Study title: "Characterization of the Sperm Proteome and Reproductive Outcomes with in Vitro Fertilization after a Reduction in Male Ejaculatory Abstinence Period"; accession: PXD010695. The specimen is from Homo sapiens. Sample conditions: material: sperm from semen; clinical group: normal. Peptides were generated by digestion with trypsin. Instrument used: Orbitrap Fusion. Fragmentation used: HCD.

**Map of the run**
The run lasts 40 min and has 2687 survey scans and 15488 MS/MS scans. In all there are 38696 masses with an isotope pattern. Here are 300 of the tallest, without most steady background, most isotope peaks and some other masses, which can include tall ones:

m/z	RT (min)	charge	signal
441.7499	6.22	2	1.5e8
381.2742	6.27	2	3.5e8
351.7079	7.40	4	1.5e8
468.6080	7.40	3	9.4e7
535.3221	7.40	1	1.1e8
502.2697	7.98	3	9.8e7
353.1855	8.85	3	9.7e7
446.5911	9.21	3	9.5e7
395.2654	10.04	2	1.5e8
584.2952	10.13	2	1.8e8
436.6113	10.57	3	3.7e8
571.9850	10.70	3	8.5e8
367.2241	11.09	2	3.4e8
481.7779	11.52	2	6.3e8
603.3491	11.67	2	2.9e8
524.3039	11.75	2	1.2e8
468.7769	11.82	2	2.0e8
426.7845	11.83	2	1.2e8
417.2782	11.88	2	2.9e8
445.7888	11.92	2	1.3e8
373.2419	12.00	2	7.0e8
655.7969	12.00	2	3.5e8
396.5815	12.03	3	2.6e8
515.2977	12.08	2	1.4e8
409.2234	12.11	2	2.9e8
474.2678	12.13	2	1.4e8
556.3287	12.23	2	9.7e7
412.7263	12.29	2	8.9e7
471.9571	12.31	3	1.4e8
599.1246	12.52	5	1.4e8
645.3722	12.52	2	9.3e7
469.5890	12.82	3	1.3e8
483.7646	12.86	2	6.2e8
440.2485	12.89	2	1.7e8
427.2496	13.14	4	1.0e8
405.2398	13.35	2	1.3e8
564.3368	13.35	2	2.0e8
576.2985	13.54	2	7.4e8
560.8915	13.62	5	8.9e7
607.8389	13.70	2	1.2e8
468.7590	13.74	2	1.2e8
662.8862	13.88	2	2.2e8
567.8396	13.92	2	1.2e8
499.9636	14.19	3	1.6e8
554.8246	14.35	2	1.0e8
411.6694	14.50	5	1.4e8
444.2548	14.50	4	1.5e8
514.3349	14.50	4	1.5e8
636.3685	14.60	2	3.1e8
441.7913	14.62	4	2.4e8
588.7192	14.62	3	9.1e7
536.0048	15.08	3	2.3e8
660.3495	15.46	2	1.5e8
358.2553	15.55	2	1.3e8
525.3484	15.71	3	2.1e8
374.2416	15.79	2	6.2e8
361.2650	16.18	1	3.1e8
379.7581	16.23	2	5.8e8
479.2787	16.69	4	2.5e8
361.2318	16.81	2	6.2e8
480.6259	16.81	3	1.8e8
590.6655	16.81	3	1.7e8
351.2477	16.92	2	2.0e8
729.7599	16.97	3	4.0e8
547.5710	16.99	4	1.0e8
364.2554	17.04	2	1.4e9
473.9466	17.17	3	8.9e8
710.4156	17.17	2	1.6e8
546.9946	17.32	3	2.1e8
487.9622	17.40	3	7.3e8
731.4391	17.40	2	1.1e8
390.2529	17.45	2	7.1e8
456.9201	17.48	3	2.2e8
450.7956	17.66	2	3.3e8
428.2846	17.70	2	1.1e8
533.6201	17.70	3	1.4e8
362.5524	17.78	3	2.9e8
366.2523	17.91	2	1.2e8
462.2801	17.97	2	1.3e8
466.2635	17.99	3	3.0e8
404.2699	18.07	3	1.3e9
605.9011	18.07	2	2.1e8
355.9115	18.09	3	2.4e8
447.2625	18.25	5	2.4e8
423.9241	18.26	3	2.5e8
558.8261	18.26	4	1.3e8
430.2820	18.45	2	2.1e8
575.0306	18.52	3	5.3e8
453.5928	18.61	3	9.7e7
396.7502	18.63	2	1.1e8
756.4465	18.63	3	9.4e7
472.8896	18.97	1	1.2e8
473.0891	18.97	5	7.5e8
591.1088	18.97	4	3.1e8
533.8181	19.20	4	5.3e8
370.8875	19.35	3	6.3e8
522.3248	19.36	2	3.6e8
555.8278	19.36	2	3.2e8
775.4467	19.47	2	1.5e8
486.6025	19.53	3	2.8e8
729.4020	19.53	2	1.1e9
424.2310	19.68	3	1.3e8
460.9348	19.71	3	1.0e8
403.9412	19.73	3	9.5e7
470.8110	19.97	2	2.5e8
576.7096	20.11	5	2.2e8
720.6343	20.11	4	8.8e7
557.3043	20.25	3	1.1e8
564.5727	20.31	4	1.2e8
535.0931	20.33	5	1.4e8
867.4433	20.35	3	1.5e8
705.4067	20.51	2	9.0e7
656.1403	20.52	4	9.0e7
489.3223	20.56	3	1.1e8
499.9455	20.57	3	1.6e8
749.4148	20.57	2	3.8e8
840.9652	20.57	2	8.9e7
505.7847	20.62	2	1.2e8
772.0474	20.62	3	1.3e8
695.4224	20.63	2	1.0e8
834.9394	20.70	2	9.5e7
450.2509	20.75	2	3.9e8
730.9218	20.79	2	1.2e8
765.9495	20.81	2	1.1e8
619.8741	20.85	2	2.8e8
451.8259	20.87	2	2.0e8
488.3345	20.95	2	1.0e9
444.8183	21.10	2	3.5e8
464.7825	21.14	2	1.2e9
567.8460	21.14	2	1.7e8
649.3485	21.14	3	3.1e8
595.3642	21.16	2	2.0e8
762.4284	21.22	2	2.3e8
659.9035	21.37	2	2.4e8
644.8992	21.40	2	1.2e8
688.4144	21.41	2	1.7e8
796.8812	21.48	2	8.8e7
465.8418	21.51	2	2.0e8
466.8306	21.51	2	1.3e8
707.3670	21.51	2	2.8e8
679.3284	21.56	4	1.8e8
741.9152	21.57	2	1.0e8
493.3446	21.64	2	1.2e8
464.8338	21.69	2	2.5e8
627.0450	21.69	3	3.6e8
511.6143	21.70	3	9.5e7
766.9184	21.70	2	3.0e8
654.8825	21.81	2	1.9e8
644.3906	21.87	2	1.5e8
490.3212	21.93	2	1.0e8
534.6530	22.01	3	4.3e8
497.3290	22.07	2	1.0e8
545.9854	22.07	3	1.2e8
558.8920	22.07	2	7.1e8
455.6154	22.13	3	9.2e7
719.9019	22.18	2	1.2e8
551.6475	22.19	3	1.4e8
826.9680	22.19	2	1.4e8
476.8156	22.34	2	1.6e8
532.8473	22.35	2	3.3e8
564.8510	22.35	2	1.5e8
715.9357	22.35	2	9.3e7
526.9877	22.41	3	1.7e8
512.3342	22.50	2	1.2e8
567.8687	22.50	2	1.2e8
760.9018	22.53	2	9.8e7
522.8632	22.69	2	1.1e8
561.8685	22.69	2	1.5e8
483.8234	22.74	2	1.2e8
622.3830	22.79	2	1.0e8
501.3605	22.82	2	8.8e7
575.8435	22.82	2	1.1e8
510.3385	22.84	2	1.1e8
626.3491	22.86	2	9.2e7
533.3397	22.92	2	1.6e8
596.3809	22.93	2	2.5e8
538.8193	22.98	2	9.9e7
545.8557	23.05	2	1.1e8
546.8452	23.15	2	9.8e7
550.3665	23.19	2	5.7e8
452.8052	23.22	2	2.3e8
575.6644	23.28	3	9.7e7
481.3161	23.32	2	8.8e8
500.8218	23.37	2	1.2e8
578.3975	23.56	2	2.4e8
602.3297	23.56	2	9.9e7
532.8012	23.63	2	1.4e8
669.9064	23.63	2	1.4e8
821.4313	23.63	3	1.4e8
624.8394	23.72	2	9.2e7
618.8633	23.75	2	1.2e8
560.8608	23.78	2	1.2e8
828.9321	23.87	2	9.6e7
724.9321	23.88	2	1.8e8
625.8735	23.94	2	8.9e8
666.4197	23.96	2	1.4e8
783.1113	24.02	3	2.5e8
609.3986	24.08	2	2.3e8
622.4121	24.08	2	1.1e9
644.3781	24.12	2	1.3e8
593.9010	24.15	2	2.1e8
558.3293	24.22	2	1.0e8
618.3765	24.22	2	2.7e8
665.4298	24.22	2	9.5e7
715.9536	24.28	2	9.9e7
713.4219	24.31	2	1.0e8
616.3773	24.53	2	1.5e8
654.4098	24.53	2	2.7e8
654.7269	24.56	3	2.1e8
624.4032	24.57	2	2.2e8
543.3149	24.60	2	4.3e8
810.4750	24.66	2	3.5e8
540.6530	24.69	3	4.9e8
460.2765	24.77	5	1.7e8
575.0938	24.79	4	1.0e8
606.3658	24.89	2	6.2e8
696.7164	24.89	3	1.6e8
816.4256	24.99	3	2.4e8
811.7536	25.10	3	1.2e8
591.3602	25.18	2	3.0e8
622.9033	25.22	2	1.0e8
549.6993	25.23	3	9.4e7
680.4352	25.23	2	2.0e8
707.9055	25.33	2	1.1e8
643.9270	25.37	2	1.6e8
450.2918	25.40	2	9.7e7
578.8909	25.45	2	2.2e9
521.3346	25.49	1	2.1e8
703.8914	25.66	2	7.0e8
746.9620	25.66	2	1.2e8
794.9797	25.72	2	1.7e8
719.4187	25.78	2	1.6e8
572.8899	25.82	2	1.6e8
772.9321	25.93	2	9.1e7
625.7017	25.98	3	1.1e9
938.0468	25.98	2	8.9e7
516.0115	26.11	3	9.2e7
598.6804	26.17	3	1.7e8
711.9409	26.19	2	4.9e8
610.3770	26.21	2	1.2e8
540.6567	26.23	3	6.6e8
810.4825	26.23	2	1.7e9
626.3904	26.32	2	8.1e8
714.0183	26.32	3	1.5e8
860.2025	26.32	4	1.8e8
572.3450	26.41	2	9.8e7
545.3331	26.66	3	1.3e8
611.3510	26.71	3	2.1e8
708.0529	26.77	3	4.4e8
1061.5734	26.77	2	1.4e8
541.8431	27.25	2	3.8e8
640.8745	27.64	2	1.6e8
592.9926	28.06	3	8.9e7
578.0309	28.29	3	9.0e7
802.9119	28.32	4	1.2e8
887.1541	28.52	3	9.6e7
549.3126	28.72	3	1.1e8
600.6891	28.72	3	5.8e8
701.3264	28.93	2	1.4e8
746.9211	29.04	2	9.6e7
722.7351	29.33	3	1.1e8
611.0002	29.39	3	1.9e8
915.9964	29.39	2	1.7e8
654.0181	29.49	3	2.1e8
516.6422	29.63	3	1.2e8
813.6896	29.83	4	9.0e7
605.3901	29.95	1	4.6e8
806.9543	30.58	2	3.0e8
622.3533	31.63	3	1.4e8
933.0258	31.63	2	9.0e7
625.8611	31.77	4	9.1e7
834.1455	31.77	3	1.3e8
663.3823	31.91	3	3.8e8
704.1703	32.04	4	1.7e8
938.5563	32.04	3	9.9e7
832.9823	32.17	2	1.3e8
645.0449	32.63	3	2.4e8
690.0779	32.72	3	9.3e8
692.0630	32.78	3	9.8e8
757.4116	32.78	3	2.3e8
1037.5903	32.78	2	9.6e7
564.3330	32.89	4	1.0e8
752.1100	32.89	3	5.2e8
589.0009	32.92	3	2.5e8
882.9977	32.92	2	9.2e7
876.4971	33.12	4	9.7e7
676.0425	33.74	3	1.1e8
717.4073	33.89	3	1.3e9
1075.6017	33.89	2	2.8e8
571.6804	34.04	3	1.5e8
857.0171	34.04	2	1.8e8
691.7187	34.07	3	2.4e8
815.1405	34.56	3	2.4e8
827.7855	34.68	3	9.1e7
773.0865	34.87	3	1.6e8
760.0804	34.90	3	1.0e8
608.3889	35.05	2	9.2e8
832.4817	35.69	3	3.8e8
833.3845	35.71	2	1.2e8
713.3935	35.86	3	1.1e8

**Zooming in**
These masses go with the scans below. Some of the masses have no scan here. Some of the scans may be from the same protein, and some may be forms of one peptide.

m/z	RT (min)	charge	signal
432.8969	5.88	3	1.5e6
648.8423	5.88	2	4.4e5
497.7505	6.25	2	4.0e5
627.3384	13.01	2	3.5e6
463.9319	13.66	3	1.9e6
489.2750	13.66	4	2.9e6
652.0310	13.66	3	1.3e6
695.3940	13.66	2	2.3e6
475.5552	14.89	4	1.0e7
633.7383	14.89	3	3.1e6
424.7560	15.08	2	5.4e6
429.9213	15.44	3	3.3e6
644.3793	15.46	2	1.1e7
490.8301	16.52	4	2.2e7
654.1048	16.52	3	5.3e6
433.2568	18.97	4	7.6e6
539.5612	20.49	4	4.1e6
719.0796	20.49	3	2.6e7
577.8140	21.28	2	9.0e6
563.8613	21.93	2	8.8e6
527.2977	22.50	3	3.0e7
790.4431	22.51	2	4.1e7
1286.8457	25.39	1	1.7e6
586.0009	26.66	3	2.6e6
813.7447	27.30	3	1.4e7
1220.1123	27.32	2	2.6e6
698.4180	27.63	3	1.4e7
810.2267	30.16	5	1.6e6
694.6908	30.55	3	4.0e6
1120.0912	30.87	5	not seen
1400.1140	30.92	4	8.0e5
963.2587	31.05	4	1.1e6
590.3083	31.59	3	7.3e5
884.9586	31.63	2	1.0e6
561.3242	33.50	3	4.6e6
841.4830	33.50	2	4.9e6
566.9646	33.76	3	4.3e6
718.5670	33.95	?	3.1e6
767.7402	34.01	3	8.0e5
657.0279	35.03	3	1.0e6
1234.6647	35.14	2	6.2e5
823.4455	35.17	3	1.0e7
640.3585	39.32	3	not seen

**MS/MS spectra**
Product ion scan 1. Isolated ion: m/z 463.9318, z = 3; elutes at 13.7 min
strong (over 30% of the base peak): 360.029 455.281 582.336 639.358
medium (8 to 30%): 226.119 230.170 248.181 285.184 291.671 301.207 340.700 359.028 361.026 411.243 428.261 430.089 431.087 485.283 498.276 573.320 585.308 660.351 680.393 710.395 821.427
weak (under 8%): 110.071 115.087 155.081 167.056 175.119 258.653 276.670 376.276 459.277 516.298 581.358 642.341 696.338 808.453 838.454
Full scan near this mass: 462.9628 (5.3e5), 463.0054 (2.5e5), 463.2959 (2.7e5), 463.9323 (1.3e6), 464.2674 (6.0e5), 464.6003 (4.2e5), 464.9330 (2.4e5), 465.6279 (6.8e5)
Ranking:
1. [TMT6plex]-APGPQAGPGPGVR: 0.99
Protein: Wolframin (WFS1, O76024)
Peak labels: 455.281 = b3 | 582.336 = y6 | 639.358 = y7 | 710.395 = y8 | 485.283 = y5 | 301.207 = b1 | 226.119 = int PQ | 230.170 = intact tag | 428.261 = y4 | 680.393 = b5 | 291.671 = y6^2+ | 821.427 = y9-NH3 | 175.119 = y1 | 808.453 = b7 | 838.454 = y9 | 155.081 = int PG

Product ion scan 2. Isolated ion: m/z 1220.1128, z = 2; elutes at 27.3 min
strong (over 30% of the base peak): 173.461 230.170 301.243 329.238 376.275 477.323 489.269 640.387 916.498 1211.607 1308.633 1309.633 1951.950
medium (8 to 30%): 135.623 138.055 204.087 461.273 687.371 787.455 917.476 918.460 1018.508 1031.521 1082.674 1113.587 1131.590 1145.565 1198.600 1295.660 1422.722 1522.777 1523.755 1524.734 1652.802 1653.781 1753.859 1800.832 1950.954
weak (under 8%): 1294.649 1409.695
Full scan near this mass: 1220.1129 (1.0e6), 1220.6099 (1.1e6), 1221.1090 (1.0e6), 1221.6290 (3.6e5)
Ranking:
1. [TMT6plex]-VC[Carbamidomethyl]PTTETIYNDEFYTK[TMT6plex]: 0.99
Protein: Ubiquitin-like modifier-activating enzyme 6 (UBA6, A0AVT1)
Peak labels: 230.170 = intact tag | 489.269 = b2 | 329.238 = b1 | 477.323 = y2 | 376.275 = y1 | 1309.633 = y8 M+1 | 301.243 = a1 | 1211.607 = precursor-NH3^2+ | 916.498 = y5 | 640.387 = y3 | 1308.633 = y8 | 1018.508 = b7 | 787.455 = y4 | 461.273 = a2 | 1131.590 = b8 | 1145.565 = y7 | 1031.521 = y6 | 687.371 = b4 | 1950.954 = y14 | 1113.587 = b8-H2O | 1294.649 = b9

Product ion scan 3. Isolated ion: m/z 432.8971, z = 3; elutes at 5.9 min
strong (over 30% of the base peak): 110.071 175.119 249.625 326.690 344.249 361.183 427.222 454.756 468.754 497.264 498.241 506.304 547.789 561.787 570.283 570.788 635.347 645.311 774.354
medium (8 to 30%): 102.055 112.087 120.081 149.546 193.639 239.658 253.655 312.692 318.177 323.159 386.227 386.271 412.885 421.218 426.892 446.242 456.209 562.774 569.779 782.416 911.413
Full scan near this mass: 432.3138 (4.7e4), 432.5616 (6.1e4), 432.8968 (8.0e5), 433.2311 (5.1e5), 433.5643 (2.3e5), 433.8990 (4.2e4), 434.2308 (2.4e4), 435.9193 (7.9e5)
Ranking:
1. [TMT6plex]-RHEFHGER: 0.99
Protein: Septin-10 (SEPTIN10, Q9P0V9)
Peak labels: 175.119 = y1 | 110.071 = immonium H | 361.183 = y3 | 427.222 = precursor-NH3^3+ | 498.241 = y4 | 645.311 = y5 | 249.625 = y4^2+ | 561.787 = b7^2+ | 635.347 = b3-NH3 | 506.304 = b2-NH3 | 326.690 = b3^2+ | 497.264 = b6^2+ | 774.354 = y6 | 468.754 = b5^2+ | 318.177 = b3-NH3^2+ | 782.416 = b4-NH3 | 911.413 = y7 | 456.209 = y7^2+ | 253.655 = b2-NH3^2+ | 386.271 = b1 | 120.081 = immonium F | 323.159 = y5^2+ | 112.087 = immonium R-NH3 | 102.055 = immonium E | 426.892 = precursor-H2O^3+ | 193.639 = b1^2+

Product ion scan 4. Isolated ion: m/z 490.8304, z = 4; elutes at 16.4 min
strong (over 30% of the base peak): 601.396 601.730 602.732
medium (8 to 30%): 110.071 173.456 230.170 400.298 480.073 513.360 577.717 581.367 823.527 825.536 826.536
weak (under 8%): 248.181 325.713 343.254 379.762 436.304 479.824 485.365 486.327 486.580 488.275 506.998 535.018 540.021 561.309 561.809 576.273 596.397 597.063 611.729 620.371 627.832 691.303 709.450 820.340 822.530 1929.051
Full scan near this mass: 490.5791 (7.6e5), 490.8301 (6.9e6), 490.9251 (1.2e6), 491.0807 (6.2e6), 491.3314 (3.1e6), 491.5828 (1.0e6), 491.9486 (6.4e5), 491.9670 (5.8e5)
Ranking:
1. [TMT6plex]-LVK[TMT6plex]PTTEK[TMT6plex]K[TMT6plex]: 0.90
Protein: Ubiquitin-like modifier-activating enzyme 6 (UBA6, A0AVT1)
Peak labels: 230.170 = intact tag | 581.367 = y6^2+ | 400.298 = b3^2+ | 540.021 = y8^3+ | 506.998 = y7^3+ | 486.327 = precursor-H2O^4+ | 343.254 = b1 | 486.580 = precursor-H2O^4+ M+1

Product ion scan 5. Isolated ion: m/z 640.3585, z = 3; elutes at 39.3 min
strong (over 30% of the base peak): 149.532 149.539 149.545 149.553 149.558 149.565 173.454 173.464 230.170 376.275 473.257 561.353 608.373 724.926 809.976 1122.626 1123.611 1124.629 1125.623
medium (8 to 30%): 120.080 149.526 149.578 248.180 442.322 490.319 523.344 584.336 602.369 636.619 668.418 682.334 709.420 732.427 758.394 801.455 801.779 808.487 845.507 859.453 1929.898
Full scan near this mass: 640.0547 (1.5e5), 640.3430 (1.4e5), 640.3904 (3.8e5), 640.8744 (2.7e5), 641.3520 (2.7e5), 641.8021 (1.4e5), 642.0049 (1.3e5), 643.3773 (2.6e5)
Ranking: no reliable match

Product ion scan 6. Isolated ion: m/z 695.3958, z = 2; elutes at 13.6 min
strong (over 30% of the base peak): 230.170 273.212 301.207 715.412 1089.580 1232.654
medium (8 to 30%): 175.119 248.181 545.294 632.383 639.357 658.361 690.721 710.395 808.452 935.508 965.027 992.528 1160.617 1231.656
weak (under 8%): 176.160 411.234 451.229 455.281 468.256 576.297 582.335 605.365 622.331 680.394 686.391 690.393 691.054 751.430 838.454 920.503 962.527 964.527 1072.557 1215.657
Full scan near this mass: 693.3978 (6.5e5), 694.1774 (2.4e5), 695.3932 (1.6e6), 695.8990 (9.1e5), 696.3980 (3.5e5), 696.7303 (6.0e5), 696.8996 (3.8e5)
Same neutral mass as scan 1, at another charge and at about the same time. Shared peaks include scan 1's b3, b5, b7, y1, y6, y7, y8 and y9.
Ranking:
1. [TMT6plex]-APGPQAGPGPGVR: 0.99
Protein: Wolframin (WFS1, O76024)
Peak labels: 1089.580 = y12 | 301.207 = b1 | 230.170 = intact tag | 273.212 = a1 | 545.294 = y12^2+ | 808.452 = b7 | 639.357 = y7 | 175.119 = y1 | 710.395 = y8 | 935.508 = y10 | 992.528 = y11 | 751.430 = b6 | 468.256 = y10^2+ | 582.335 = y6 | 962.527 = b9 | 1072.557 = y12-NH3 | 680.394 = b5 | 411.234 = y4-NH3 | 686.391 = precursor-H2O^2+ | 455.281 = b3 | 622.331 = y7-NH3 | 451.229 = int PGPQA | 838.454 = y9

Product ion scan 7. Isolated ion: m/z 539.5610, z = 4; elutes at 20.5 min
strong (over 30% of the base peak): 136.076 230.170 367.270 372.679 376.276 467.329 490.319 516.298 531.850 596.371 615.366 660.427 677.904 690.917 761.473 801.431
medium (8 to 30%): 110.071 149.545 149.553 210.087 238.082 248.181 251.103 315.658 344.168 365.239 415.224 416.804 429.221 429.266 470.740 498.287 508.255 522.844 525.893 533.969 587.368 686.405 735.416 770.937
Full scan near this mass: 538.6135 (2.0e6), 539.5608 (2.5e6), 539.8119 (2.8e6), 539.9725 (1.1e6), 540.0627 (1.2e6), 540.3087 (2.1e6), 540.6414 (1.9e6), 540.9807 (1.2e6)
Ranking:
1. [TMT6plex]-QASVADYEETVK[TMT6plex]K[TMT6plex]: 0.99
Protein: Alpha-aminoadipic semialdehyde dehydrogenase (ALDH7A1, P49419)
Peak labels: 531.850 = y5^2+ | 801.431 = b6 | 596.371 = y6^2+ | 136.076 = immonium Y | 467.329 = y4^2+ | 615.366 = b4 | 516.298 = b3 | 376.276 = y1 | 230.170 = intact tag | 677.904 = y7^2+ | 367.270 = y2^2+ | 735.416 = y8^2+ | 587.368 = y6-H2O^2+ | 498.287 = b3-H2O | 686.405 = b5 | 416.804 = y3^2+ | 770.937 = y9^2+ | 522.844 = y5-H2O^2+ | 429.266 = b2

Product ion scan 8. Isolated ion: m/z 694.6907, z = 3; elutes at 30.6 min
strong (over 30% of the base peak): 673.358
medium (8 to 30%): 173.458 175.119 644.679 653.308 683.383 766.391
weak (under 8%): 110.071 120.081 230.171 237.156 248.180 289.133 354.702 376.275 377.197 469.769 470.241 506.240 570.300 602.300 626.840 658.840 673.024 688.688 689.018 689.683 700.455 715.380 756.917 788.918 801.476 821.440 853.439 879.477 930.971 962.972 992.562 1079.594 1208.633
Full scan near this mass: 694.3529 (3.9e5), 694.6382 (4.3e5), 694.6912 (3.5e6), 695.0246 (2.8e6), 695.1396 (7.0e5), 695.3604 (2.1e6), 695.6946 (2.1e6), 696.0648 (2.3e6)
Ranking:
1. [TMT6plex]-DRPM[Oxidation]EESLLLFEAMR: 0.99
Protein: Glutamine--tRNA ligase (QARS1, P47897)
Peak labels: 673.358 = precursor-CH4SO^3+ | 766.391 = y6 | 653.308 = y5 | 175.119 = y1 | 879.477 = y7 | 120.081 = immonium F | 658.840 = b9^2+ | 1079.594 = y9 | 377.197 = y3 | 715.380 = b10^2+ | 602.300 = b8^2+ | 689.018 = precursor-NH3^3+ | 853.439 = b12^2+ | 230.171 = intact tag | 506.240 = y4 | 788.918 = b11^2+ | 992.562 = y8 | 688.688 = precursor-H2O^3+ | 1208.633 = y10 | 289.133 = y2-NH3

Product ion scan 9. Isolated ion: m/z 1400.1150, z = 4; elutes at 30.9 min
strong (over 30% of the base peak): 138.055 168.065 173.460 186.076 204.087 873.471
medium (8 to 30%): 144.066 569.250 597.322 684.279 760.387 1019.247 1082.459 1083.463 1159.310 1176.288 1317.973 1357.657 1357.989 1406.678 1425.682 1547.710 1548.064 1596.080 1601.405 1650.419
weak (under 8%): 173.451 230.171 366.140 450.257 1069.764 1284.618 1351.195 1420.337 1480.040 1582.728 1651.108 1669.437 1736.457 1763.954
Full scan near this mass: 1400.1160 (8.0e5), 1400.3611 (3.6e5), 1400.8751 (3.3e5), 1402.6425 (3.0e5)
Ranking: unassigned

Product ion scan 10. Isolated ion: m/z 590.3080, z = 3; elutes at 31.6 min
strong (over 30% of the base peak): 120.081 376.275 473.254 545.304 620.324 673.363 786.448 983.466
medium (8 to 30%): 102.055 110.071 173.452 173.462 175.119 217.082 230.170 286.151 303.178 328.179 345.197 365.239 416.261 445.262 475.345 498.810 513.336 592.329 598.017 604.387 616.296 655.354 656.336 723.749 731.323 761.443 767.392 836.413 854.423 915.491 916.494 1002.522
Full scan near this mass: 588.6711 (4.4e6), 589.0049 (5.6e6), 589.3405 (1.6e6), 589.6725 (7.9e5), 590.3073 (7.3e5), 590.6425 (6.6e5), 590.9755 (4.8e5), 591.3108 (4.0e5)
Ranking:
1. [TMT6plex]-DQFFSELQEIQR: 0.99
Protein: Translin-associated factor X-interacting protein 1 (TSNAXIP1, Q2TAA8)
Peak labels: 120.081 = immonium F | 620.324 = b3 | 473.254 = b2 | 673.363 = y5 | 983.466 = b6 | 786.448 = y6 | 545.304 = y4 | 1002.522 = y8 | 767.392 = b4 | 592.329 = a3 | 416.261 = y3 | 230.170 = intact tag | 175.119 = y1 | 836.413 = b5-H2O | 854.423 = b5 | 656.336 = y5-NH3 | 102.055 = immonium E | 916.494 = y7 M+1 | 303.178 = y2 | 915.491 = y7 | 345.197 = b1 | 286.151 = y2-NH3 | 217.082 = int SE | 445.262 = a2 | 328.179 = y5-H2O^2+ | 655.354 = y5-H2O

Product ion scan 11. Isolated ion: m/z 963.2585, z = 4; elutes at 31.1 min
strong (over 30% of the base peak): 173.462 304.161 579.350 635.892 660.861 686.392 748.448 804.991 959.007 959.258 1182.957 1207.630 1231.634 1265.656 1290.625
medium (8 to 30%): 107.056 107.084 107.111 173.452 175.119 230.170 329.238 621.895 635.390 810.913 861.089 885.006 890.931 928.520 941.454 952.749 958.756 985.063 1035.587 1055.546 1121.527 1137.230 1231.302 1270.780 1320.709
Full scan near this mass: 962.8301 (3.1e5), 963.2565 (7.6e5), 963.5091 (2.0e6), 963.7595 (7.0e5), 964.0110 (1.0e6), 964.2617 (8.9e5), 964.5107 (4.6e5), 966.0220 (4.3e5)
Ranking:
1. [TMT6plex]-VLEDNK[TMT6plex]LPGAIC[Carbamidomethyl]SLTC[Carbamidomethyl]GGADIGTAMAK[TMT6plex]DER: 0.99
Protein: Alpha-aminoadipic semialdehyde dehydrogenase (ALDH7A1, P49419)
Peak labels: 635.892 = b7^2+ | 304.161 = y2 | 660.861 = y10^2+ | 1290.625 = y23^2+ | 959.258 = precursor-NH3^4+ M+1 | 804.991 = b11^2+ | 686.392 = b4 | 579.350 = b6^2+ | 1182.957 = b28^3+ | 1265.656 = b20^2+ | 748.448 = b10^2+ | 1207.630 = y9 | 959.007 = precursor-NH3^4+ | 230.170 = intact tag | 941.454 = y16^2+ | 1270.780 = b7 | 928.520 = b13^2+ | 885.006 = b12^2+ | 985.063 = b14^2+ | 1055.546 = y26^3+ | 1121.527 = y19^2+ | 329.238 = b1 | 1035.587 = b15^2+ | 890.931 = y15^2+ | 958.756 = precursor-H2O^4+ | 175.119 = y1 | 1320.709 = y10 | 810.913 = y14^2+

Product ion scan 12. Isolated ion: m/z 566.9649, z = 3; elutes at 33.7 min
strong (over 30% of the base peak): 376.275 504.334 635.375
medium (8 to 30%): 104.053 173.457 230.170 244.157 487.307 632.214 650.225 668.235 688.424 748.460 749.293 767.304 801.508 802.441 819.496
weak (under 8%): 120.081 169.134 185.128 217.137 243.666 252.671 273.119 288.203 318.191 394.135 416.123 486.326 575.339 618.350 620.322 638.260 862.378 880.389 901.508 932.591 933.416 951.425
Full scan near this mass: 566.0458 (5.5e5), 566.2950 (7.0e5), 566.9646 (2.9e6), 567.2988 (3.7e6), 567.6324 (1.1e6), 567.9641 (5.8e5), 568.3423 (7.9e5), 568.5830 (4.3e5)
Ranking:
1. ESGC[Carbamidomethyl]SFVLALMQK[TMT6plex]: 0.99
Protein: Calpain-1 catalytic subunit (CAPN1, P07384)
Peak labels: 504.334 = y2 | 635.375 = y3 | 376.275 = y1 | 748.460 = y4 | 487.307 = y2-NH3 | 767.304 = b7 | 104.053 = immonium M | 749.293 = b7-H2O | 819.496 = y5 | 230.170 = intact tag | 650.225 = b6-H2O | 244.157 = y2-NH3^2+ | 668.235 = b6 | 120.081 = immonium F | 951.425 = b9 | 318.191 = y3^2+ | 416.123 = b4-H2O | 486.326 = y2-H2O | 185.128 = int LA | 862.378 = b8-H2O | 880.389 = b8 | 933.416 = b9-H2O | 252.671 = y2^2+ | 618.350 = y3-NH3

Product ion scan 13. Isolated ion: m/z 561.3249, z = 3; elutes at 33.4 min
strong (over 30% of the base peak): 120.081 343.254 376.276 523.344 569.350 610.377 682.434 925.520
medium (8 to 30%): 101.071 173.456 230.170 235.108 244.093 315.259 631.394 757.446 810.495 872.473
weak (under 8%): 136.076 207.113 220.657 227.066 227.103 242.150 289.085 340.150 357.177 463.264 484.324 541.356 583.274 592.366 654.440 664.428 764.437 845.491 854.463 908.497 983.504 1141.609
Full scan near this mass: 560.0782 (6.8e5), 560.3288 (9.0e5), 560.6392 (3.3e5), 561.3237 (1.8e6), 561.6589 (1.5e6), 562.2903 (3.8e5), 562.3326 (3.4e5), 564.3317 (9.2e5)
Ranking:
1. [TMT6plex]-IPELQDFSFK[TMT6plex]: 0.99
Protein: Testis-expressed protein 26 (TEX26, Q8N6G2)
Peak labels: 569.350 = b3 | 610.377 = y3 | 523.344 = y2 | 120.081 = immonium F | 376.276 = y1 | 682.434 = b4 | 343.254 = b1 | 925.520 = b6 | 872.473 = y5 | 230.170 = intact tag | 757.446 = y4 | 244.093 = int QD | 235.108 = int FS | 810.495 = b5 | 315.259 = a1 | 101.071 = immonium Q | 207.113 = int FS-CO | 654.440 = a4 | 541.356 = a3 | 357.177 = int LQD | 583.274 = int PELQD | 908.497 = b6-NH3 | 242.150 = int LQ | 227.103 = int PE | 854.463 = y5-H2O | 592.366 = y3-H2O | 664.428 = b4-H2O | 1141.609 = b8-H2O | 983.504 = y6-NH3

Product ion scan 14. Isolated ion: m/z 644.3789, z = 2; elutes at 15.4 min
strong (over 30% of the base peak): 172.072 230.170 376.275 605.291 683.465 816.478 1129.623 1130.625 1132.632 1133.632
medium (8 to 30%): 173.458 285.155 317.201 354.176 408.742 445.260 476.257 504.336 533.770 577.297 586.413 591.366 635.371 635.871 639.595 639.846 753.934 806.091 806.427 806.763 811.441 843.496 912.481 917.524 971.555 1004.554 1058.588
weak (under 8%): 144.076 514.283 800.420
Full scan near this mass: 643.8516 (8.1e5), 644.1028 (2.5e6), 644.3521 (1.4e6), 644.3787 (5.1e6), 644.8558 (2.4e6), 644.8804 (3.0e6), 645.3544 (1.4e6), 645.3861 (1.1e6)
Ranking:
1. [TMT6plex]-SQC[Carbamidomethyl]PPIK[TMT6plex]: 0.99
Protein: Ubiquitin-like modifier-activating enzyme 6 (UBA6, A0AVT1)
Peak labels: 683.465 = y4 | 605.291 = b3 | 230.170 = intact tag | 376.275 = y1 | 577.297 = a3 | 445.260 = b2 | 586.413 = y3 | 912.481 = b6 | 843.496 = y5 | 635.871 = precursor-NH3^2+ | 317.201 = b1 | 635.371 = precursor-H2O^2+ | 971.555 = y6

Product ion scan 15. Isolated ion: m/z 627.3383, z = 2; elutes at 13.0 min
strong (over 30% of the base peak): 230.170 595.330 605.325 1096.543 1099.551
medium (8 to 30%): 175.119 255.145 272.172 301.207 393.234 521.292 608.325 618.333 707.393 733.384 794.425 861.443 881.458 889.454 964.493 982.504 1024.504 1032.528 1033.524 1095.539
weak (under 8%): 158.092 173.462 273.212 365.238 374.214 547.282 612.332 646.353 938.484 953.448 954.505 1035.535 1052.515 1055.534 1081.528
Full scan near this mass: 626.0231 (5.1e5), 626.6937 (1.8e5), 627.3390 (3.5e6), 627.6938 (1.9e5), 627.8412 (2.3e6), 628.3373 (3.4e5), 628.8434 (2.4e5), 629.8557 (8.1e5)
Ranking:
1. [TMT6plex]-YQSVSSTPR: 0.99
Protein: Spermatogenesis-associated protein 31E1 (SPATA31E1, Q6ZUB1)
Peak labels: 230.170 = intact tag | 255.145 = y2-NH3 | 861.443 = y8 | 982.504 = b7 | 618.333 = precursor-H2O^2+ | 881.458 = b6 | 393.234 = b1 | 175.119 = y1 | 733.384 = y7 | 964.493 = b7-H2O | 707.393 = b4 | 794.425 = b5 | 272.172 = y2 | 521.292 = b2 | 608.325 = b3 | 365.238 = a1 | 158.092 = y1-NH3 | 954.505 = a7 | 547.282 = y5 | 646.353 = y6

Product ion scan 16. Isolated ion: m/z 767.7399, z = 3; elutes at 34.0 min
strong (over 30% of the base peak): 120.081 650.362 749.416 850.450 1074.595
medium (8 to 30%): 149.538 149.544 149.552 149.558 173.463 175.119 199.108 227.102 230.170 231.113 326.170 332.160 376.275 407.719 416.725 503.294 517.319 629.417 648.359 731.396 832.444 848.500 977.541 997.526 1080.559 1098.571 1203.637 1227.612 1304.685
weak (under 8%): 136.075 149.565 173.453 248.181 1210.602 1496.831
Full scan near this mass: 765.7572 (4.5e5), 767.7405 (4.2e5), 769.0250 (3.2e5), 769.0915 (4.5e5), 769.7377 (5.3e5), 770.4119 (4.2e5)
Ranking:
1. [TMT6plex]-SISMTTFTEPEVVFLQSR: 0.99
Protein: Arf-GAP domain and FG repeat-containing protein 2 (AGFG2, O95081)
Peak labels: 1074.595 = y9 | 120.081 = immonium F | 650.362 = y5 | 850.450 = b6 | 227.102 = int EP | 648.359 = b4 | 832.444 = b6-H2O | 848.500 = y7 | 230.170 = intact tag | 326.170 = int PEV | 1227.612 = b9 | 977.541 = y8 | 517.319 = b3 | 731.396 = b5-H2O | 199.108 = int EP-CO | 997.526 = b7 | 1304.685 = y11 | 1080.559 = b8-H2O | 1203.637 = y10 | 1098.571 = b8 | 175.119 = y1 | 503.294 = y4

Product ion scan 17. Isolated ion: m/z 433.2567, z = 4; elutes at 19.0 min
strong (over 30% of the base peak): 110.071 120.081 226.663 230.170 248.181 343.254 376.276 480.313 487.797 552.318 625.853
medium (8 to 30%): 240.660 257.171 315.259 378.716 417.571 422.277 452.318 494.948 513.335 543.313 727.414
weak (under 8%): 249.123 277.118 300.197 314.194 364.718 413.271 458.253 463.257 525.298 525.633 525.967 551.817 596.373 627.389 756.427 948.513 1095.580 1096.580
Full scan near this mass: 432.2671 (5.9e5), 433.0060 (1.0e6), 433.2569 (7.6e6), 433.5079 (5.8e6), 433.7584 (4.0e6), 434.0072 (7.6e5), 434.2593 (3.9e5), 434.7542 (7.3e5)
Ranking: no peptide assigned

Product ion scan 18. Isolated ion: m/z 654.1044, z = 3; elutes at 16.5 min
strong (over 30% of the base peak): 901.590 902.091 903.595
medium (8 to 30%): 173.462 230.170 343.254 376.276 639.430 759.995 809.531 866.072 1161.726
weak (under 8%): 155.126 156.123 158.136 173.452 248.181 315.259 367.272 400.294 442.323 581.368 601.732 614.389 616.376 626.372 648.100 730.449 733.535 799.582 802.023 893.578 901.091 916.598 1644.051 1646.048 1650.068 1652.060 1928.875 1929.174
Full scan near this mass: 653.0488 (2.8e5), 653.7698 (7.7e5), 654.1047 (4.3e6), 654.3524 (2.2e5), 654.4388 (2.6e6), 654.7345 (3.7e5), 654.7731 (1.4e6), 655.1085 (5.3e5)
The same neutral mass as scan 4, at another charge and at about the same time. Shared peaks include scan 4's b1, b3^2+ and y6^2+.
Ranking:
1. [TMT6plex]-LVK[TMT6plex]PTTEK[TMT6plex]K[TMT6plex]: 0.99
Protein: Ubiquitin-like modifier-activating enzyme 6 (UBA6, A0AVT1)
Peak labels: 230.170 = intact tag | 1161.726 = y6 | 759.995 = y7^2+ | 343.254 = b1 | 809.531 = y8^2+ | 376.276 = y1 | 799.582 = b3 | 442.323 = b2 | 648.100 = precursor-H2O^3+ | 400.294 = b3^2+ | 581.368 = y6^2+ | 614.389 = b7^2+ | 367.272 = y2^2+ | 733.535 = y2 | 315.259 = a1

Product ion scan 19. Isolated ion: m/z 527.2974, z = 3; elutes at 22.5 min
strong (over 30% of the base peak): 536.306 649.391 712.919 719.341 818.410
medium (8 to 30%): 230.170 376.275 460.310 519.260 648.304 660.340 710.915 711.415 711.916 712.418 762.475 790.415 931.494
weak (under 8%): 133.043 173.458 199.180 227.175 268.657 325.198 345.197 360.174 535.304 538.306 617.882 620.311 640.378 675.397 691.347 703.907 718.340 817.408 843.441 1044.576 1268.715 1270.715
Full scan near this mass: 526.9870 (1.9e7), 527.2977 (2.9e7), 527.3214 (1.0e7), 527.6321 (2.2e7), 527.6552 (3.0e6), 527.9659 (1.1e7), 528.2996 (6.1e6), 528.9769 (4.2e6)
Ranking:
1. [TMT6plex]-SSDEAVILC[Carbamidomethyl]K[TMT6plex]: 0.99
Protein: 26S proteasome non-ATPase regulatory subunit 13 (PSMD13, Q9UNM6)
Peak labels: 719.341 = b5 | 536.306 = y2 | 818.410 = b6 | 649.391 = y3 | 648.304 = b4 | 376.275 = y1 | 762.475 = y4 | 931.494 = b7 | 230.170 = intact tag | 790.415 = a6 | 519.260 = b3 | 691.347 = a5 | 268.657 = y2^2+ | 199.180 = int IL-CO | 325.198 = y3^2+ | 133.043 = immonium C(cam) | 227.175 = int IL | 620.311 = a4 | 1044.576 = b8

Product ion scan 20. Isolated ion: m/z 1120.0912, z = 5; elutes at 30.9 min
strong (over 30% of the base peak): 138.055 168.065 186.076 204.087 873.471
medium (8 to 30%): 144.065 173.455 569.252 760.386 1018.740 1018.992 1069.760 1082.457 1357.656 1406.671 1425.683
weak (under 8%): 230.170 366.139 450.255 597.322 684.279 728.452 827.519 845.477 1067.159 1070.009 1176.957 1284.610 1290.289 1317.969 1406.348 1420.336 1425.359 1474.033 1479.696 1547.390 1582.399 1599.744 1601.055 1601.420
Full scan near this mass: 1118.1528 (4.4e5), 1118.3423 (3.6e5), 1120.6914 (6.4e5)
Ranking:
1. [TMT6plex]-GYFYIPPLATHTIC[Carbamidomethyl]DRNHTWLPVSDDAC[Carbamidomethyl]YR, glycosylated (about 1728 Da of glycan, composition uncertain), taking the precursor as the M+1 isotope peak: 0.90
Protein: Membrane cofactor protein (CD46, P15529)
Peak labels: 204.087 = oxonium HexNAc | 138.055 = oxonium HexNAc fragment | 168.065 = oxonium HexNAc-2H2O | 186.076 = oxonium HexNAc-H2O | 873.471 = b5 | 1406.671 = Y1+Fuc^3+ M+1 | 760.386 = b4 | 1425.683 = Y2^3+ M+1 | 144.065 = oxonium HexNAc fragment | 1082.457 = y9 | 1357.656 = Y1^3+ | 569.252 = y4 | 684.279 = y5 | 597.322 = b3 | 1425.359 = Y2^3+ | 366.139 = oxonium HexHexNAc | 1474.033 = Y2+Fuc^3+ | 845.477 = a5 | 1406.348 = Y1+Fuc^3+ | 450.255 = b2 | 230.170 = intact tag

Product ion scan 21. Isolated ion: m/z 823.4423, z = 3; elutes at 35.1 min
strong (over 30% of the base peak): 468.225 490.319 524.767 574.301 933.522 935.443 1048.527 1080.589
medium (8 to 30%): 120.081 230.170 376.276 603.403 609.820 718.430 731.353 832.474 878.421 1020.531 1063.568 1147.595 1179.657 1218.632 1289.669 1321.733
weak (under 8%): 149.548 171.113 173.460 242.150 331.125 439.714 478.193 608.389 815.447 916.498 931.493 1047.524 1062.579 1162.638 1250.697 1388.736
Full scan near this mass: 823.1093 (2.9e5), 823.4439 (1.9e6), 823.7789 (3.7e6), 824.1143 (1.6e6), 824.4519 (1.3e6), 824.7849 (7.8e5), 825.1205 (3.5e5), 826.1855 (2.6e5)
Ranking:
1. [TMT6plex]-ANNSDFGLVAAVFTNDINK[TMT6plex]: 0.99
Protein: Retinal dehydrogenase 2 (ALDH1A2, O94788)
Peak labels: 935.443 = b7 | 1048.527 = b8 | 1080.589 = y7 | 490.319 = y2 | 933.522 = y6 | 832.474 = y5 | 603.403 = y3 | 731.353 = b5 | 376.276 = y1 | 1289.669 = b11 | 718.430 = y4 | 1147.595 = b9 | 230.170 = intact tag | 1218.632 = b10 | 1179.657 = y8 | 120.081 = immonium F | 1063.568 = y7-NH3 | 878.421 = b6 | 1020.531 = a8 | 1321.733 = y10 | 1250.697 = y9 | 1388.736 = b12 | 1062.579 = y7-H2O | 916.498 = y6-NH3 | 171.113 = int GL | 242.150 = int VAA | 815.447 = y5-NH3 | 331.125 = int TND | 478.193 = int FTND | 1162.638 = y8-NH3

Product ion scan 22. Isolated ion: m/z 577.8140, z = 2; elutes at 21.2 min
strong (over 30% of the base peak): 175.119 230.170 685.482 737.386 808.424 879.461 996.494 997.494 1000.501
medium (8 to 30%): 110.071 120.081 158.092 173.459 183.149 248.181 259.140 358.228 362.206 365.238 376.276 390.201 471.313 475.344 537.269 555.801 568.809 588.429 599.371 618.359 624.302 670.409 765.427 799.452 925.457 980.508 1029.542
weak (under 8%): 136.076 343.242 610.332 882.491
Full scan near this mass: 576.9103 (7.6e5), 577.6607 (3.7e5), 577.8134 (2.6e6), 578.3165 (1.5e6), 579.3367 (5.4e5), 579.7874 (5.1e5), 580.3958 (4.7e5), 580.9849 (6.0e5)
Ranking:
1. [TMT6plex]-C[Carbamidomethyl]FSLAATR: 0.99
Protein: Tropomodulin-3 (TMOD3, Q9NYL9)
Peak labels: 175.119 = y1 | 230.170 = intact tag | 808.424 = b5 | 879.461 = b6 | 737.386 = b4 | 765.427 = y7 | 624.302 = b3 | 120.081 = immonium F | 390.201 = b1 | 259.140 = y2-NH3 | 158.092 = y1-NH3 | 568.809 = precursor-H2O^2+ | 980.508 = b7 | 362.206 = a1 | 618.359 = y6 | 537.269 = b2

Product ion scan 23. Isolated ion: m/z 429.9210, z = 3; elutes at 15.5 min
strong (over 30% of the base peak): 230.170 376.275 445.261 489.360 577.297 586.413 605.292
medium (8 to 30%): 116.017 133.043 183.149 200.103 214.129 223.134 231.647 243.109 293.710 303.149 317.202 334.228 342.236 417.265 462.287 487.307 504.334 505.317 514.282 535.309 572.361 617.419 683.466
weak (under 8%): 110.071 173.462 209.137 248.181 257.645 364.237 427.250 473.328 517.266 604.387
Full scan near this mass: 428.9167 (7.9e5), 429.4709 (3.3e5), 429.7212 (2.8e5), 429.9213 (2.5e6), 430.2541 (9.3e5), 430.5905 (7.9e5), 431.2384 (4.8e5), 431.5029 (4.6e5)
The same neutral mass as scan 14, at another charge and at about the same time. Shared peaks include that scan's b1, b2, b3, y1, y3 and y4.
Ranking:
1. [TMT6plex]-SQC[Carbamidomethyl]PPIK[TMT6plex]: 0.99
Protein: Ubiquitin-like modifier-activating enzyme 6 (UBA6, A0AVT1)
Peak labels: 376.275 = y1 | 586.413 = y3 | 605.292 = b3 | 445.261 = b2 | 577.297 = a3 | 489.360 = y2 | 230.170 = intact tag | 133.043 = immonium C(cam) | 683.466 = y4 | 293.710 = y3^2+ | 342.236 = y4^2+ | 317.202 = b1 | 417.265 = a2 | 427.250 = b2-H2O

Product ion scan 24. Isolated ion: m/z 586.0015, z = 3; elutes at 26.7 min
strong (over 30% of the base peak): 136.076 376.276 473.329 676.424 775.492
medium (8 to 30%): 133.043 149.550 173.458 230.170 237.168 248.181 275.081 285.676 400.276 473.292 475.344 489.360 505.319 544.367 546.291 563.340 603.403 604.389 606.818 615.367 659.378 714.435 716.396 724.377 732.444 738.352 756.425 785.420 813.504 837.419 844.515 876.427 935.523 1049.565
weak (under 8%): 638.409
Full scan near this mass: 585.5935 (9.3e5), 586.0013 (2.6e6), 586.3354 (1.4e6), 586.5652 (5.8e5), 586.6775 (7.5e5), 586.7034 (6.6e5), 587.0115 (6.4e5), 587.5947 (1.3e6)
Ranking:
1. [TMT6plex]-AVYLVC[Carbamidomethyl]NYAPK[TMT6plex]: 0.99
Protein: Peptidase inhibitor 15 (PI15, O43692)
Peak labels: 473.329 = y2 | 376.276 = y1 | 676.424 = b4 | 136.076 = immonium Y | 775.492 = b5 | 563.340 = b3 | 544.367 = y3 | 230.170 = intact tag | 133.043 = immonium C(cam) | 1049.565 = b7 | 237.168 = y2^2+ | 275.081 = int C[Carbamidomethyl]N | 935.523 = b6 | 400.276 = b2

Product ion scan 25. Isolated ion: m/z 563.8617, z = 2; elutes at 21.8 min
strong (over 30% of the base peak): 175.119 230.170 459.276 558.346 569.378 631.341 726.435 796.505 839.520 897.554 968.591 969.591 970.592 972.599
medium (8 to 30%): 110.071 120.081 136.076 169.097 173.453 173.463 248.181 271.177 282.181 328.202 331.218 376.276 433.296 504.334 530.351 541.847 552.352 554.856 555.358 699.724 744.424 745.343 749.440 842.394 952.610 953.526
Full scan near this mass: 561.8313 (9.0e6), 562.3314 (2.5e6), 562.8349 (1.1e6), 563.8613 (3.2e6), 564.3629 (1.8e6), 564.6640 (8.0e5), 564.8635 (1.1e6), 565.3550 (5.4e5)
Ranking:
1. [TMT6plex]-TGAVPALIR: 0.99
Protein: Testis-expressed protein 26 (TEX26, Q8N6G2)
Peak labels: 558.346 = b4 | 175.119 = y1 | 230.170 = intact tag | 726.435 = b6 | 839.520 = b7 | 796.505 = y8 | 459.276 = b3 | 569.378 = y5 | 530.351 = a4 | 331.218 = b1 | 555.358 = precursor-H2O^2+ M+1 | 554.856 = precursor-H2O^2+ | 952.610 = b8 | 271.177 = y2-NH3 | 552.352 = y5-NH3 | 282.181 = int PAL | 169.097 = int PA

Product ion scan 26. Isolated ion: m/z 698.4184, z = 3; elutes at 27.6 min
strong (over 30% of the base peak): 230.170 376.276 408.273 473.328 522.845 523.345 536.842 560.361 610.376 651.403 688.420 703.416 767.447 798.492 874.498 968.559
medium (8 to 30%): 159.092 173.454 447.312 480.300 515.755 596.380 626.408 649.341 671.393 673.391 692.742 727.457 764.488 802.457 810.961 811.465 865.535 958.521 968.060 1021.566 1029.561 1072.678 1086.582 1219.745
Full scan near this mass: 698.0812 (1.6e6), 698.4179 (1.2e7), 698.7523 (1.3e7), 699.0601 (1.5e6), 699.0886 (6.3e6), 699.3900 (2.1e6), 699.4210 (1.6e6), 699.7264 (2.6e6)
Ranking:
1. [TMT6plex]-LK[TMT6plex]DGSLFWQSPK[TMT6plex]: 0.99
Protein: Ubiquitin-like modifier-activating enzyme 6 (UBA6, A0AVT1)
Peak labels: 473.328 = y2 | 610.376 = b7^2+ | 560.361 = y3 | 376.276 = y1 | 408.273 = b3^2+ | 536.842 = b6^2+ | 688.420 = y4 | 767.447 = b9^2+ | 230.170 = intact tag | 874.498 = y5 | 703.416 = b8^2+ | 692.742 = precursor-NH3^3+ | 480.300 = b5^2+ | 1219.745 = b7 | 811.465 = b10^2+ M+1 | 159.092 = immonium W | 810.961 = b10^2+ | 1072.678 = b6 | 671.393 = y4-NH3 | 1021.566 = y6

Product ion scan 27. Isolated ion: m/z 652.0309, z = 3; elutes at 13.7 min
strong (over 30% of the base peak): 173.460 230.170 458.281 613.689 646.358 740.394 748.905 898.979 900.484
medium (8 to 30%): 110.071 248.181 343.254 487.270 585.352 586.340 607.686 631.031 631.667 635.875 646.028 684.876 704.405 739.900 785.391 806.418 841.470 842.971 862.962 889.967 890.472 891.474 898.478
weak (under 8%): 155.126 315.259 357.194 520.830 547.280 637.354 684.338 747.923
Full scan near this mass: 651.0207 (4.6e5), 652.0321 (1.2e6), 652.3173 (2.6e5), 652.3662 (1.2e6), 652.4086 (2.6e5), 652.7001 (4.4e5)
Ranking:
1. [TMT6plex]-IDQPK[TMT6plex]ETHSIGRD: 0.99
Protein: Ester hydrolase C11orf54 (C11orf54, Q9H0W9)
Peak labels: 458.281 = b2 | 646.358 = precursor-NH3^3+ | 230.170 = intact tag | 748.905 = y11^2+ | 740.394 = y11-NH3^2+ | 646.028 = precursor-H2O^3+ | 806.418 = y12^2+ | 585.352 = b6^2+ | 739.900 = y11-H2O^2+ | 684.876 = y10^2+ | 586.340 = b3 | 785.391 = y7 | 635.875 = b7^2+ | 343.254 = b1 | 110.071 = immonium H | 704.405 = b8^2+ | 315.259 = a1 | 684.338 = y6 | 747.923 = b9^2+ | 547.280 = y5 | 520.830 = b5^2+

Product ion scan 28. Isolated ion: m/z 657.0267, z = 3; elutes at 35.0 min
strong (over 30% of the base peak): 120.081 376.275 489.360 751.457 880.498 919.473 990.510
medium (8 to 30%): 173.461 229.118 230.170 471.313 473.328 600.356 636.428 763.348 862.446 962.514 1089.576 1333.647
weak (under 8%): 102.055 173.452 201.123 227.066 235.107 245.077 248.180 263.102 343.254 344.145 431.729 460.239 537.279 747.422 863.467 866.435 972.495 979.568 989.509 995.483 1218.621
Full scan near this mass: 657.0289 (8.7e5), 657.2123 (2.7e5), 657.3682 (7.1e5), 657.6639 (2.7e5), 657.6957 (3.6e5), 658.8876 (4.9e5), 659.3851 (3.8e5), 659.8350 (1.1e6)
Ranking:
1. [TMT6plex]-LQEFDGAVEDFLK[TMT6plex]: 0.99
Protein: Tetratricopeptide repeat protein 16 (TTC16, Q8NEE8)
Peak labels: 990.510 = b7 | 376.275 = y1 | 489.360 = y2 | 919.473 = b6 | 120.081 = immonium F | 880.498 = y5 | 751.457 = y4 | 636.428 = y3 | 600.356 = b3 | 962.514 = a7 | 862.446 = b5 | 1333.647 = b10 | 230.170 = intact tag | 1089.576 = b8 | 471.313 = b2 | 229.118 = int VE | 747.422 = b4 | 344.145 = int VED | 245.077 = int ED | 972.495 = b7-H2O | 863.467 = y5-NH3 | 979.568 = y6 | 235.107 = int FD-CO | 343.254 = b1 | 201.123 = int VE-CO | 263.102 = int FD | 102.055 = immonium E | 227.066 = int ED-H2O | 1218.621 = b9

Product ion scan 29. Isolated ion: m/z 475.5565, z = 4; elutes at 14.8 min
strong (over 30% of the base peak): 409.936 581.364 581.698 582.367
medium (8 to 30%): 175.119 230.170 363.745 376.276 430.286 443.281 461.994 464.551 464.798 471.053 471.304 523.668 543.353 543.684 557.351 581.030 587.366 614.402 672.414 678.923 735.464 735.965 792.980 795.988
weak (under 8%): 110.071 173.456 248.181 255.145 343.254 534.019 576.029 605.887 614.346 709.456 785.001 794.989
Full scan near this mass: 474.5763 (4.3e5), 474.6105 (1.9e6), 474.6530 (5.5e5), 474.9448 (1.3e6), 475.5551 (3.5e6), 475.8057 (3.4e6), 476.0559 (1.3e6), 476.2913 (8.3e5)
Ranking:
1. [TMT6plex]-TVLESGK[TMT6plex]PK[TMT6plex]PR: 0.99
Protein: Spermatogenesis-associated protein 31E1 (SPATA31E1, Q6ZUB1)
Peak labels: 409.936 = y7^3+ | 672.414 = b4 | 230.170 = intact tag | 430.286 = b2 | 543.684 = b9^3+ M+1 | 543.353 = b9^3+ | 587.366 = b7^2+ | 678.923 = y8^2+ | 735.965 = y9^2+ M+1 | 363.745 = y4^2+ | 735.464 = y9^2+ | 471.304 = precursor-NH3^4+ | 175.119 = y1 | 523.668 = y10^3+ | 614.402 = y7^2+ | 471.053 = precursor-H2O^4+ | 605.887 = y7-NH3^2+ | 709.456 = y4-NH3 | 255.145 = y2-NH3 | 785.001 = y10^2+

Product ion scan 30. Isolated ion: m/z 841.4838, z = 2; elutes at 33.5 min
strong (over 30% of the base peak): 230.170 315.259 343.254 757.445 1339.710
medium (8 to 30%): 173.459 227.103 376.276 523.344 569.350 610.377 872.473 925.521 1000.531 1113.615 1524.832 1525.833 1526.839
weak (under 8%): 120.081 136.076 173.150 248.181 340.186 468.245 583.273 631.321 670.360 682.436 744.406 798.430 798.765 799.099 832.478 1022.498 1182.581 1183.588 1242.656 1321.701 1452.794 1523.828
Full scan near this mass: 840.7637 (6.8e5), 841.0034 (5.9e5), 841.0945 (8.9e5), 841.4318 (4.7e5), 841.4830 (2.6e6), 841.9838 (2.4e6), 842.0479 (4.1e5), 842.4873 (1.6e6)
The same neutral mass as scan 13, in a different charge state and at about the same time. Recurring here: scan 13's b3, b4, b6, y1, y2, y3, y4 and y5.
Ranking:
1. [TMT6plex]-IPELQDFSFK[TMT6plex]: 0.99
Protein: Testis-expressed protein 26 (TEX26, Q8N6G2)
Peak labels: 1339.710 = y9 | 230.170 = intact tag | 343.254 = b1 | 315.259 = a1 | 757.445 = y4 | 376.276 = y1 | 610.377 = y3 | 872.473 = y5 | 925.521 = b6 | 1000.531 = y6 | 1113.615 = y7 | 523.344 = y2 | 227.103 = int PE | 569.350 = b3 | 670.360 = y9^2+ | 340.186 = int PEL | 583.273 = int PELQD | 682.436 = b4 | 832.478 = precursor-H2O^2+ | 1242.656 = y8 | 1321.701 = y9-H2O | 468.245 = int PELQ | 120.081 = immonium F

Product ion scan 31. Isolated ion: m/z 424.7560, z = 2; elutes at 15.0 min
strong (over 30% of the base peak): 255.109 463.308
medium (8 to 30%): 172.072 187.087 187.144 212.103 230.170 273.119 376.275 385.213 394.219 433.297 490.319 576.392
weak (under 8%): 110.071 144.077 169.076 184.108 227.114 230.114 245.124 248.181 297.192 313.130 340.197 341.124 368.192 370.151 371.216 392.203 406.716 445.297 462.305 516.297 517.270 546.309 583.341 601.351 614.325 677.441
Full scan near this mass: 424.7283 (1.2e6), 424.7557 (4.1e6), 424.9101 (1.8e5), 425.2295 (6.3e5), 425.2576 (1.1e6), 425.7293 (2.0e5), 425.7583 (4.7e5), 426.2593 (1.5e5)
Ranking: unassigned

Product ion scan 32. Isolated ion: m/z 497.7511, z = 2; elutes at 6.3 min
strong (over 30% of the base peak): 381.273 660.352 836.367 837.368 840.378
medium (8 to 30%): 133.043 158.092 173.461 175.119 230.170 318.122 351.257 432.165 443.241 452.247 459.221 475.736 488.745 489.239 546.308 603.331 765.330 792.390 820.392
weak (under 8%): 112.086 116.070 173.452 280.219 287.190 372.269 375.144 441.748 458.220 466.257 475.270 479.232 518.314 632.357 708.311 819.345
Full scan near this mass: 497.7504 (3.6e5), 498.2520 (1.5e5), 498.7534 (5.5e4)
Ranking:
1. [TMT6plex]-GSTAGGC[Carbamidomethyl]R: 0.99
Protein: Calpain-1 catalytic subunit (CAPN1, P07384) (or a close relative)
Peak labels: 660.352 = b6 | 546.308 = b4 | 175.119 = y1 | 603.331 = b5 | 230.170 = intact tag | 792.390 = a7 | 820.392 = b7 | 488.745 = precursor-H2O^2+ | 133.043 = immonium C(cam) | 489.239 = precursor-NH3^2+ | 158.092 = y1-NH3 | 432.165 = y4-NH3 | 318.122 = y2-NH3 | 475.270 = b3 | 632.357 = a6 | 112.086 = immonium R-NH3 | 287.190 = b1 | 708.311 = y7 | 518.314 = a4 | 375.144 = y3-NH3

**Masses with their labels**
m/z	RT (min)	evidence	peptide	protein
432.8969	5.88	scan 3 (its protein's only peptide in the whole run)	[TMT6plex]-RHEFHGER	SEPTIN10 (rests on one peptide)
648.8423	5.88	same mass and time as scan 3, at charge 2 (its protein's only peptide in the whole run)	[TMT6plex]-RHEFHGER	SEPTIN10 (rests on one peptide)
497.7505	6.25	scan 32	[TMT6plex]-GSTAGGC[Carbamidomethyl]R	CAPN1 (or a close relative)
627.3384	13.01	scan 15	[TMT6plex]-YQSVSSTPR	SPATA31E1
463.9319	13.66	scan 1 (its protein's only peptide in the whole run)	[TMT6plex]-APGPQAGPGPGVR	WFS1 (rests on one peptide)
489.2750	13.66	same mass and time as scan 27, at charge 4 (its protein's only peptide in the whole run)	[TMT6plex]-IDQPK[TMT6plex]ETHSIGRD	C11orf54 (rests on one peptide)
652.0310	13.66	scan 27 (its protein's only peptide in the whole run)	[TMT6plex]-IDQPK[TMT6plex]ETHSIGRD	C11orf54 (rests on one peptide)
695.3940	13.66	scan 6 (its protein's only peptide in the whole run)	[TMT6plex]-APGPQAGPGPGVR	WFS1 (rests on one peptide)
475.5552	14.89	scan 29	[TMT6plex]-TVLESGK[TMT6plex]PK[TMT6plex]PR	SPATA31E1
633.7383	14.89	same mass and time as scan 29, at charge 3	[TMT6plex]-TVLESGK[TMT6plex]PK[TMT6plex]PR	SPATA31E1
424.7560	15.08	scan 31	unknown	-
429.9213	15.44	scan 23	[TMT6plex]-SQC[Carbamidomethyl]PPIK[TMT6plex]	UBA6
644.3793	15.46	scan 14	[TMT6plex]-SQC[Carbamidomethyl]PPIK[TMT6plex]	UBA6
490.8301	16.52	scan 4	[TMT6plex]-LVK[TMT6plex]PTTEK[TMT6plex]K[TMT6plex]	UBA6
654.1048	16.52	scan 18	[TMT6plex]-LVK[TMT6plex]PTTEK[TMT6plex]K[TMT6plex]	UBA6
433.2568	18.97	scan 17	unknown	-
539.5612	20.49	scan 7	[TMT6plex]-QASVADYEETVK[TMT6plex]K[TMT6plex]	ALDH7A1
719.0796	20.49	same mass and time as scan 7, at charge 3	[TMT6plex]-QASVADYEETVK[TMT6plex]K[TMT6plex]	ALDH7A1
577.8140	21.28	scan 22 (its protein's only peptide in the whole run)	[TMT6plex]-C[Carbamidomethyl]FSLAATR	TMOD3 (rests on one peptide)
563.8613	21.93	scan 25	[TMT6plex]-TGAVPALIR	TEX26
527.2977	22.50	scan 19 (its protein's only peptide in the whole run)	[TMT6plex]-SSDEAVILC[Carbamidomethyl]K[TMT6plex]	PSMD13 (rests on one peptide)
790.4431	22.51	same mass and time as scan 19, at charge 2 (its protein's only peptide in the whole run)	[TMT6plex]-SSDEAVILC[Carbamidomethyl]K[TMT6plex]	PSMD13 (rests on one peptide)
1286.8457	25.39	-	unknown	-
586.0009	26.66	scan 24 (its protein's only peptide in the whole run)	[TMT6plex]-AVYLVC[Carbamidomethyl]NYAPK[TMT6plex]	PI15 (rests on one peptide)
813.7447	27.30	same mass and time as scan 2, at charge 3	[TMT6plex]-VC[Carbamidomethyl]PTTETIYNDEFYTK[TMT6plex]	UBA6
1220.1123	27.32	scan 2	[TMT6plex]-VC[Carbamidomethyl]PTTETIYNDEFYTK[TMT6plex]	UBA6
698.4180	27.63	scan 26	[TMT6plex]-LK[TMT6plex]DGSLFWQSPK[TMT6plex]	UBA6
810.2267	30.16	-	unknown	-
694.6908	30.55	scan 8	[TMT6plex]-DRPM[Oxidation]EESLLLFEAMR	QARS1
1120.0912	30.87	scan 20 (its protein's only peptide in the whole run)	[TMT6plex]-GYFYIPPLATHTIC[Carbamidomethyl]DRNHTWLPVSDDAC[Carbamidomethyl]YR, glycosylated (about 1728 Da of glycan, composition uncertain), taking the precursor as the M+1 isotope peak	CD46 (rests on one peptide)
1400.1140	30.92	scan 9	unknown	-
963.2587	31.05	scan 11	[TMT6plex]-VLEDNK[TMT6plex]LPGAIC[Carbamidomethyl]SLTC[Carbamidomethyl]GGADIGTAMAK[TMT6plex]DER	ALDH7A1
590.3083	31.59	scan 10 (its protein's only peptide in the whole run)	[TMT6plex]-DQFFSELQEIQR	TSNAXIP1 (rests on one peptide)
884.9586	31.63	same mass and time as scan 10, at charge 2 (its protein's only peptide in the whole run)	[TMT6plex]-DQFFSELQEIQR	TSNAXIP1 (rests on one peptide)
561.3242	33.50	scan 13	[TMT6plex]-IPELQDFSFK[TMT6plex]	TEX26
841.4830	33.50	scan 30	[TMT6plex]-IPELQDFSFK[TMT6plex]	TEX26
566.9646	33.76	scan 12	ESGC[Carbamidomethyl]SFVLALMQK[TMT6plex]	CAPN1
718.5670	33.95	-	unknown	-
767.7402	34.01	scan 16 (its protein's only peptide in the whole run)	[TMT6plex]-SISMTTFTEPEVVFLQSR	AGFG2 (rests on one peptide)
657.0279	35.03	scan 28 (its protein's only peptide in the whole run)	[TMT6plex]-LQEFDGAVEDFLK[TMT6plex]	TTC16 (rests on one peptide)
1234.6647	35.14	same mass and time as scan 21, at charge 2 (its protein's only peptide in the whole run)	[TMT6plex]-ANNSDFGLVAAVFTNDINK[TMT6plex]	ALDH1A2 (rests on one peptide)
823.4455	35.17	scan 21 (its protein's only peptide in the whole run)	[TMT6plex]-ANNSDFGLVAAVFTNDINK[TMT6plex]	ALDH1A2 (rests on one peptide)
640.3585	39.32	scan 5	unknown	-

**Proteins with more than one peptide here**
- Scans 2, 4, 14, 18, 23 and 26: 4 peptides of Ubiquitin-like modifier-activating enzyme 6 (UBA6, A0AVT1). These scans cover residues 176-182, 545-560, 728-739 and 1012-1020 of its 1052 residues.
- Scans 7 and 11: 2 peptides of Alpha-aminoadipic semialdehyde dehydrogenase (ALDH7A1, P49419). These scans cover residues 82-94 and 237-266 of its 539 residues.
- Scans 12 and 32: 2 peptides of Calpain-1 catalytic subunit (CAPN1, P07384). These scans cover residues 378-385 and 414-426 of its 714 residues. 1 of the peptides could also come from a close relative.
- Scans 13, 25 and 30: 2 peptides of Testis-expressed protein 26 (TEX26, Q8N6G2). These scans cover residues 41-49 and 192-201 of its 289 residues.
- Scans 15 and 29: 2 peptides of Spermatogenesis-associated protein 31E1 (SPATA31E1, Q6ZUB1). These scans cover residues 746-754 and 975-985 of its 1445 residues.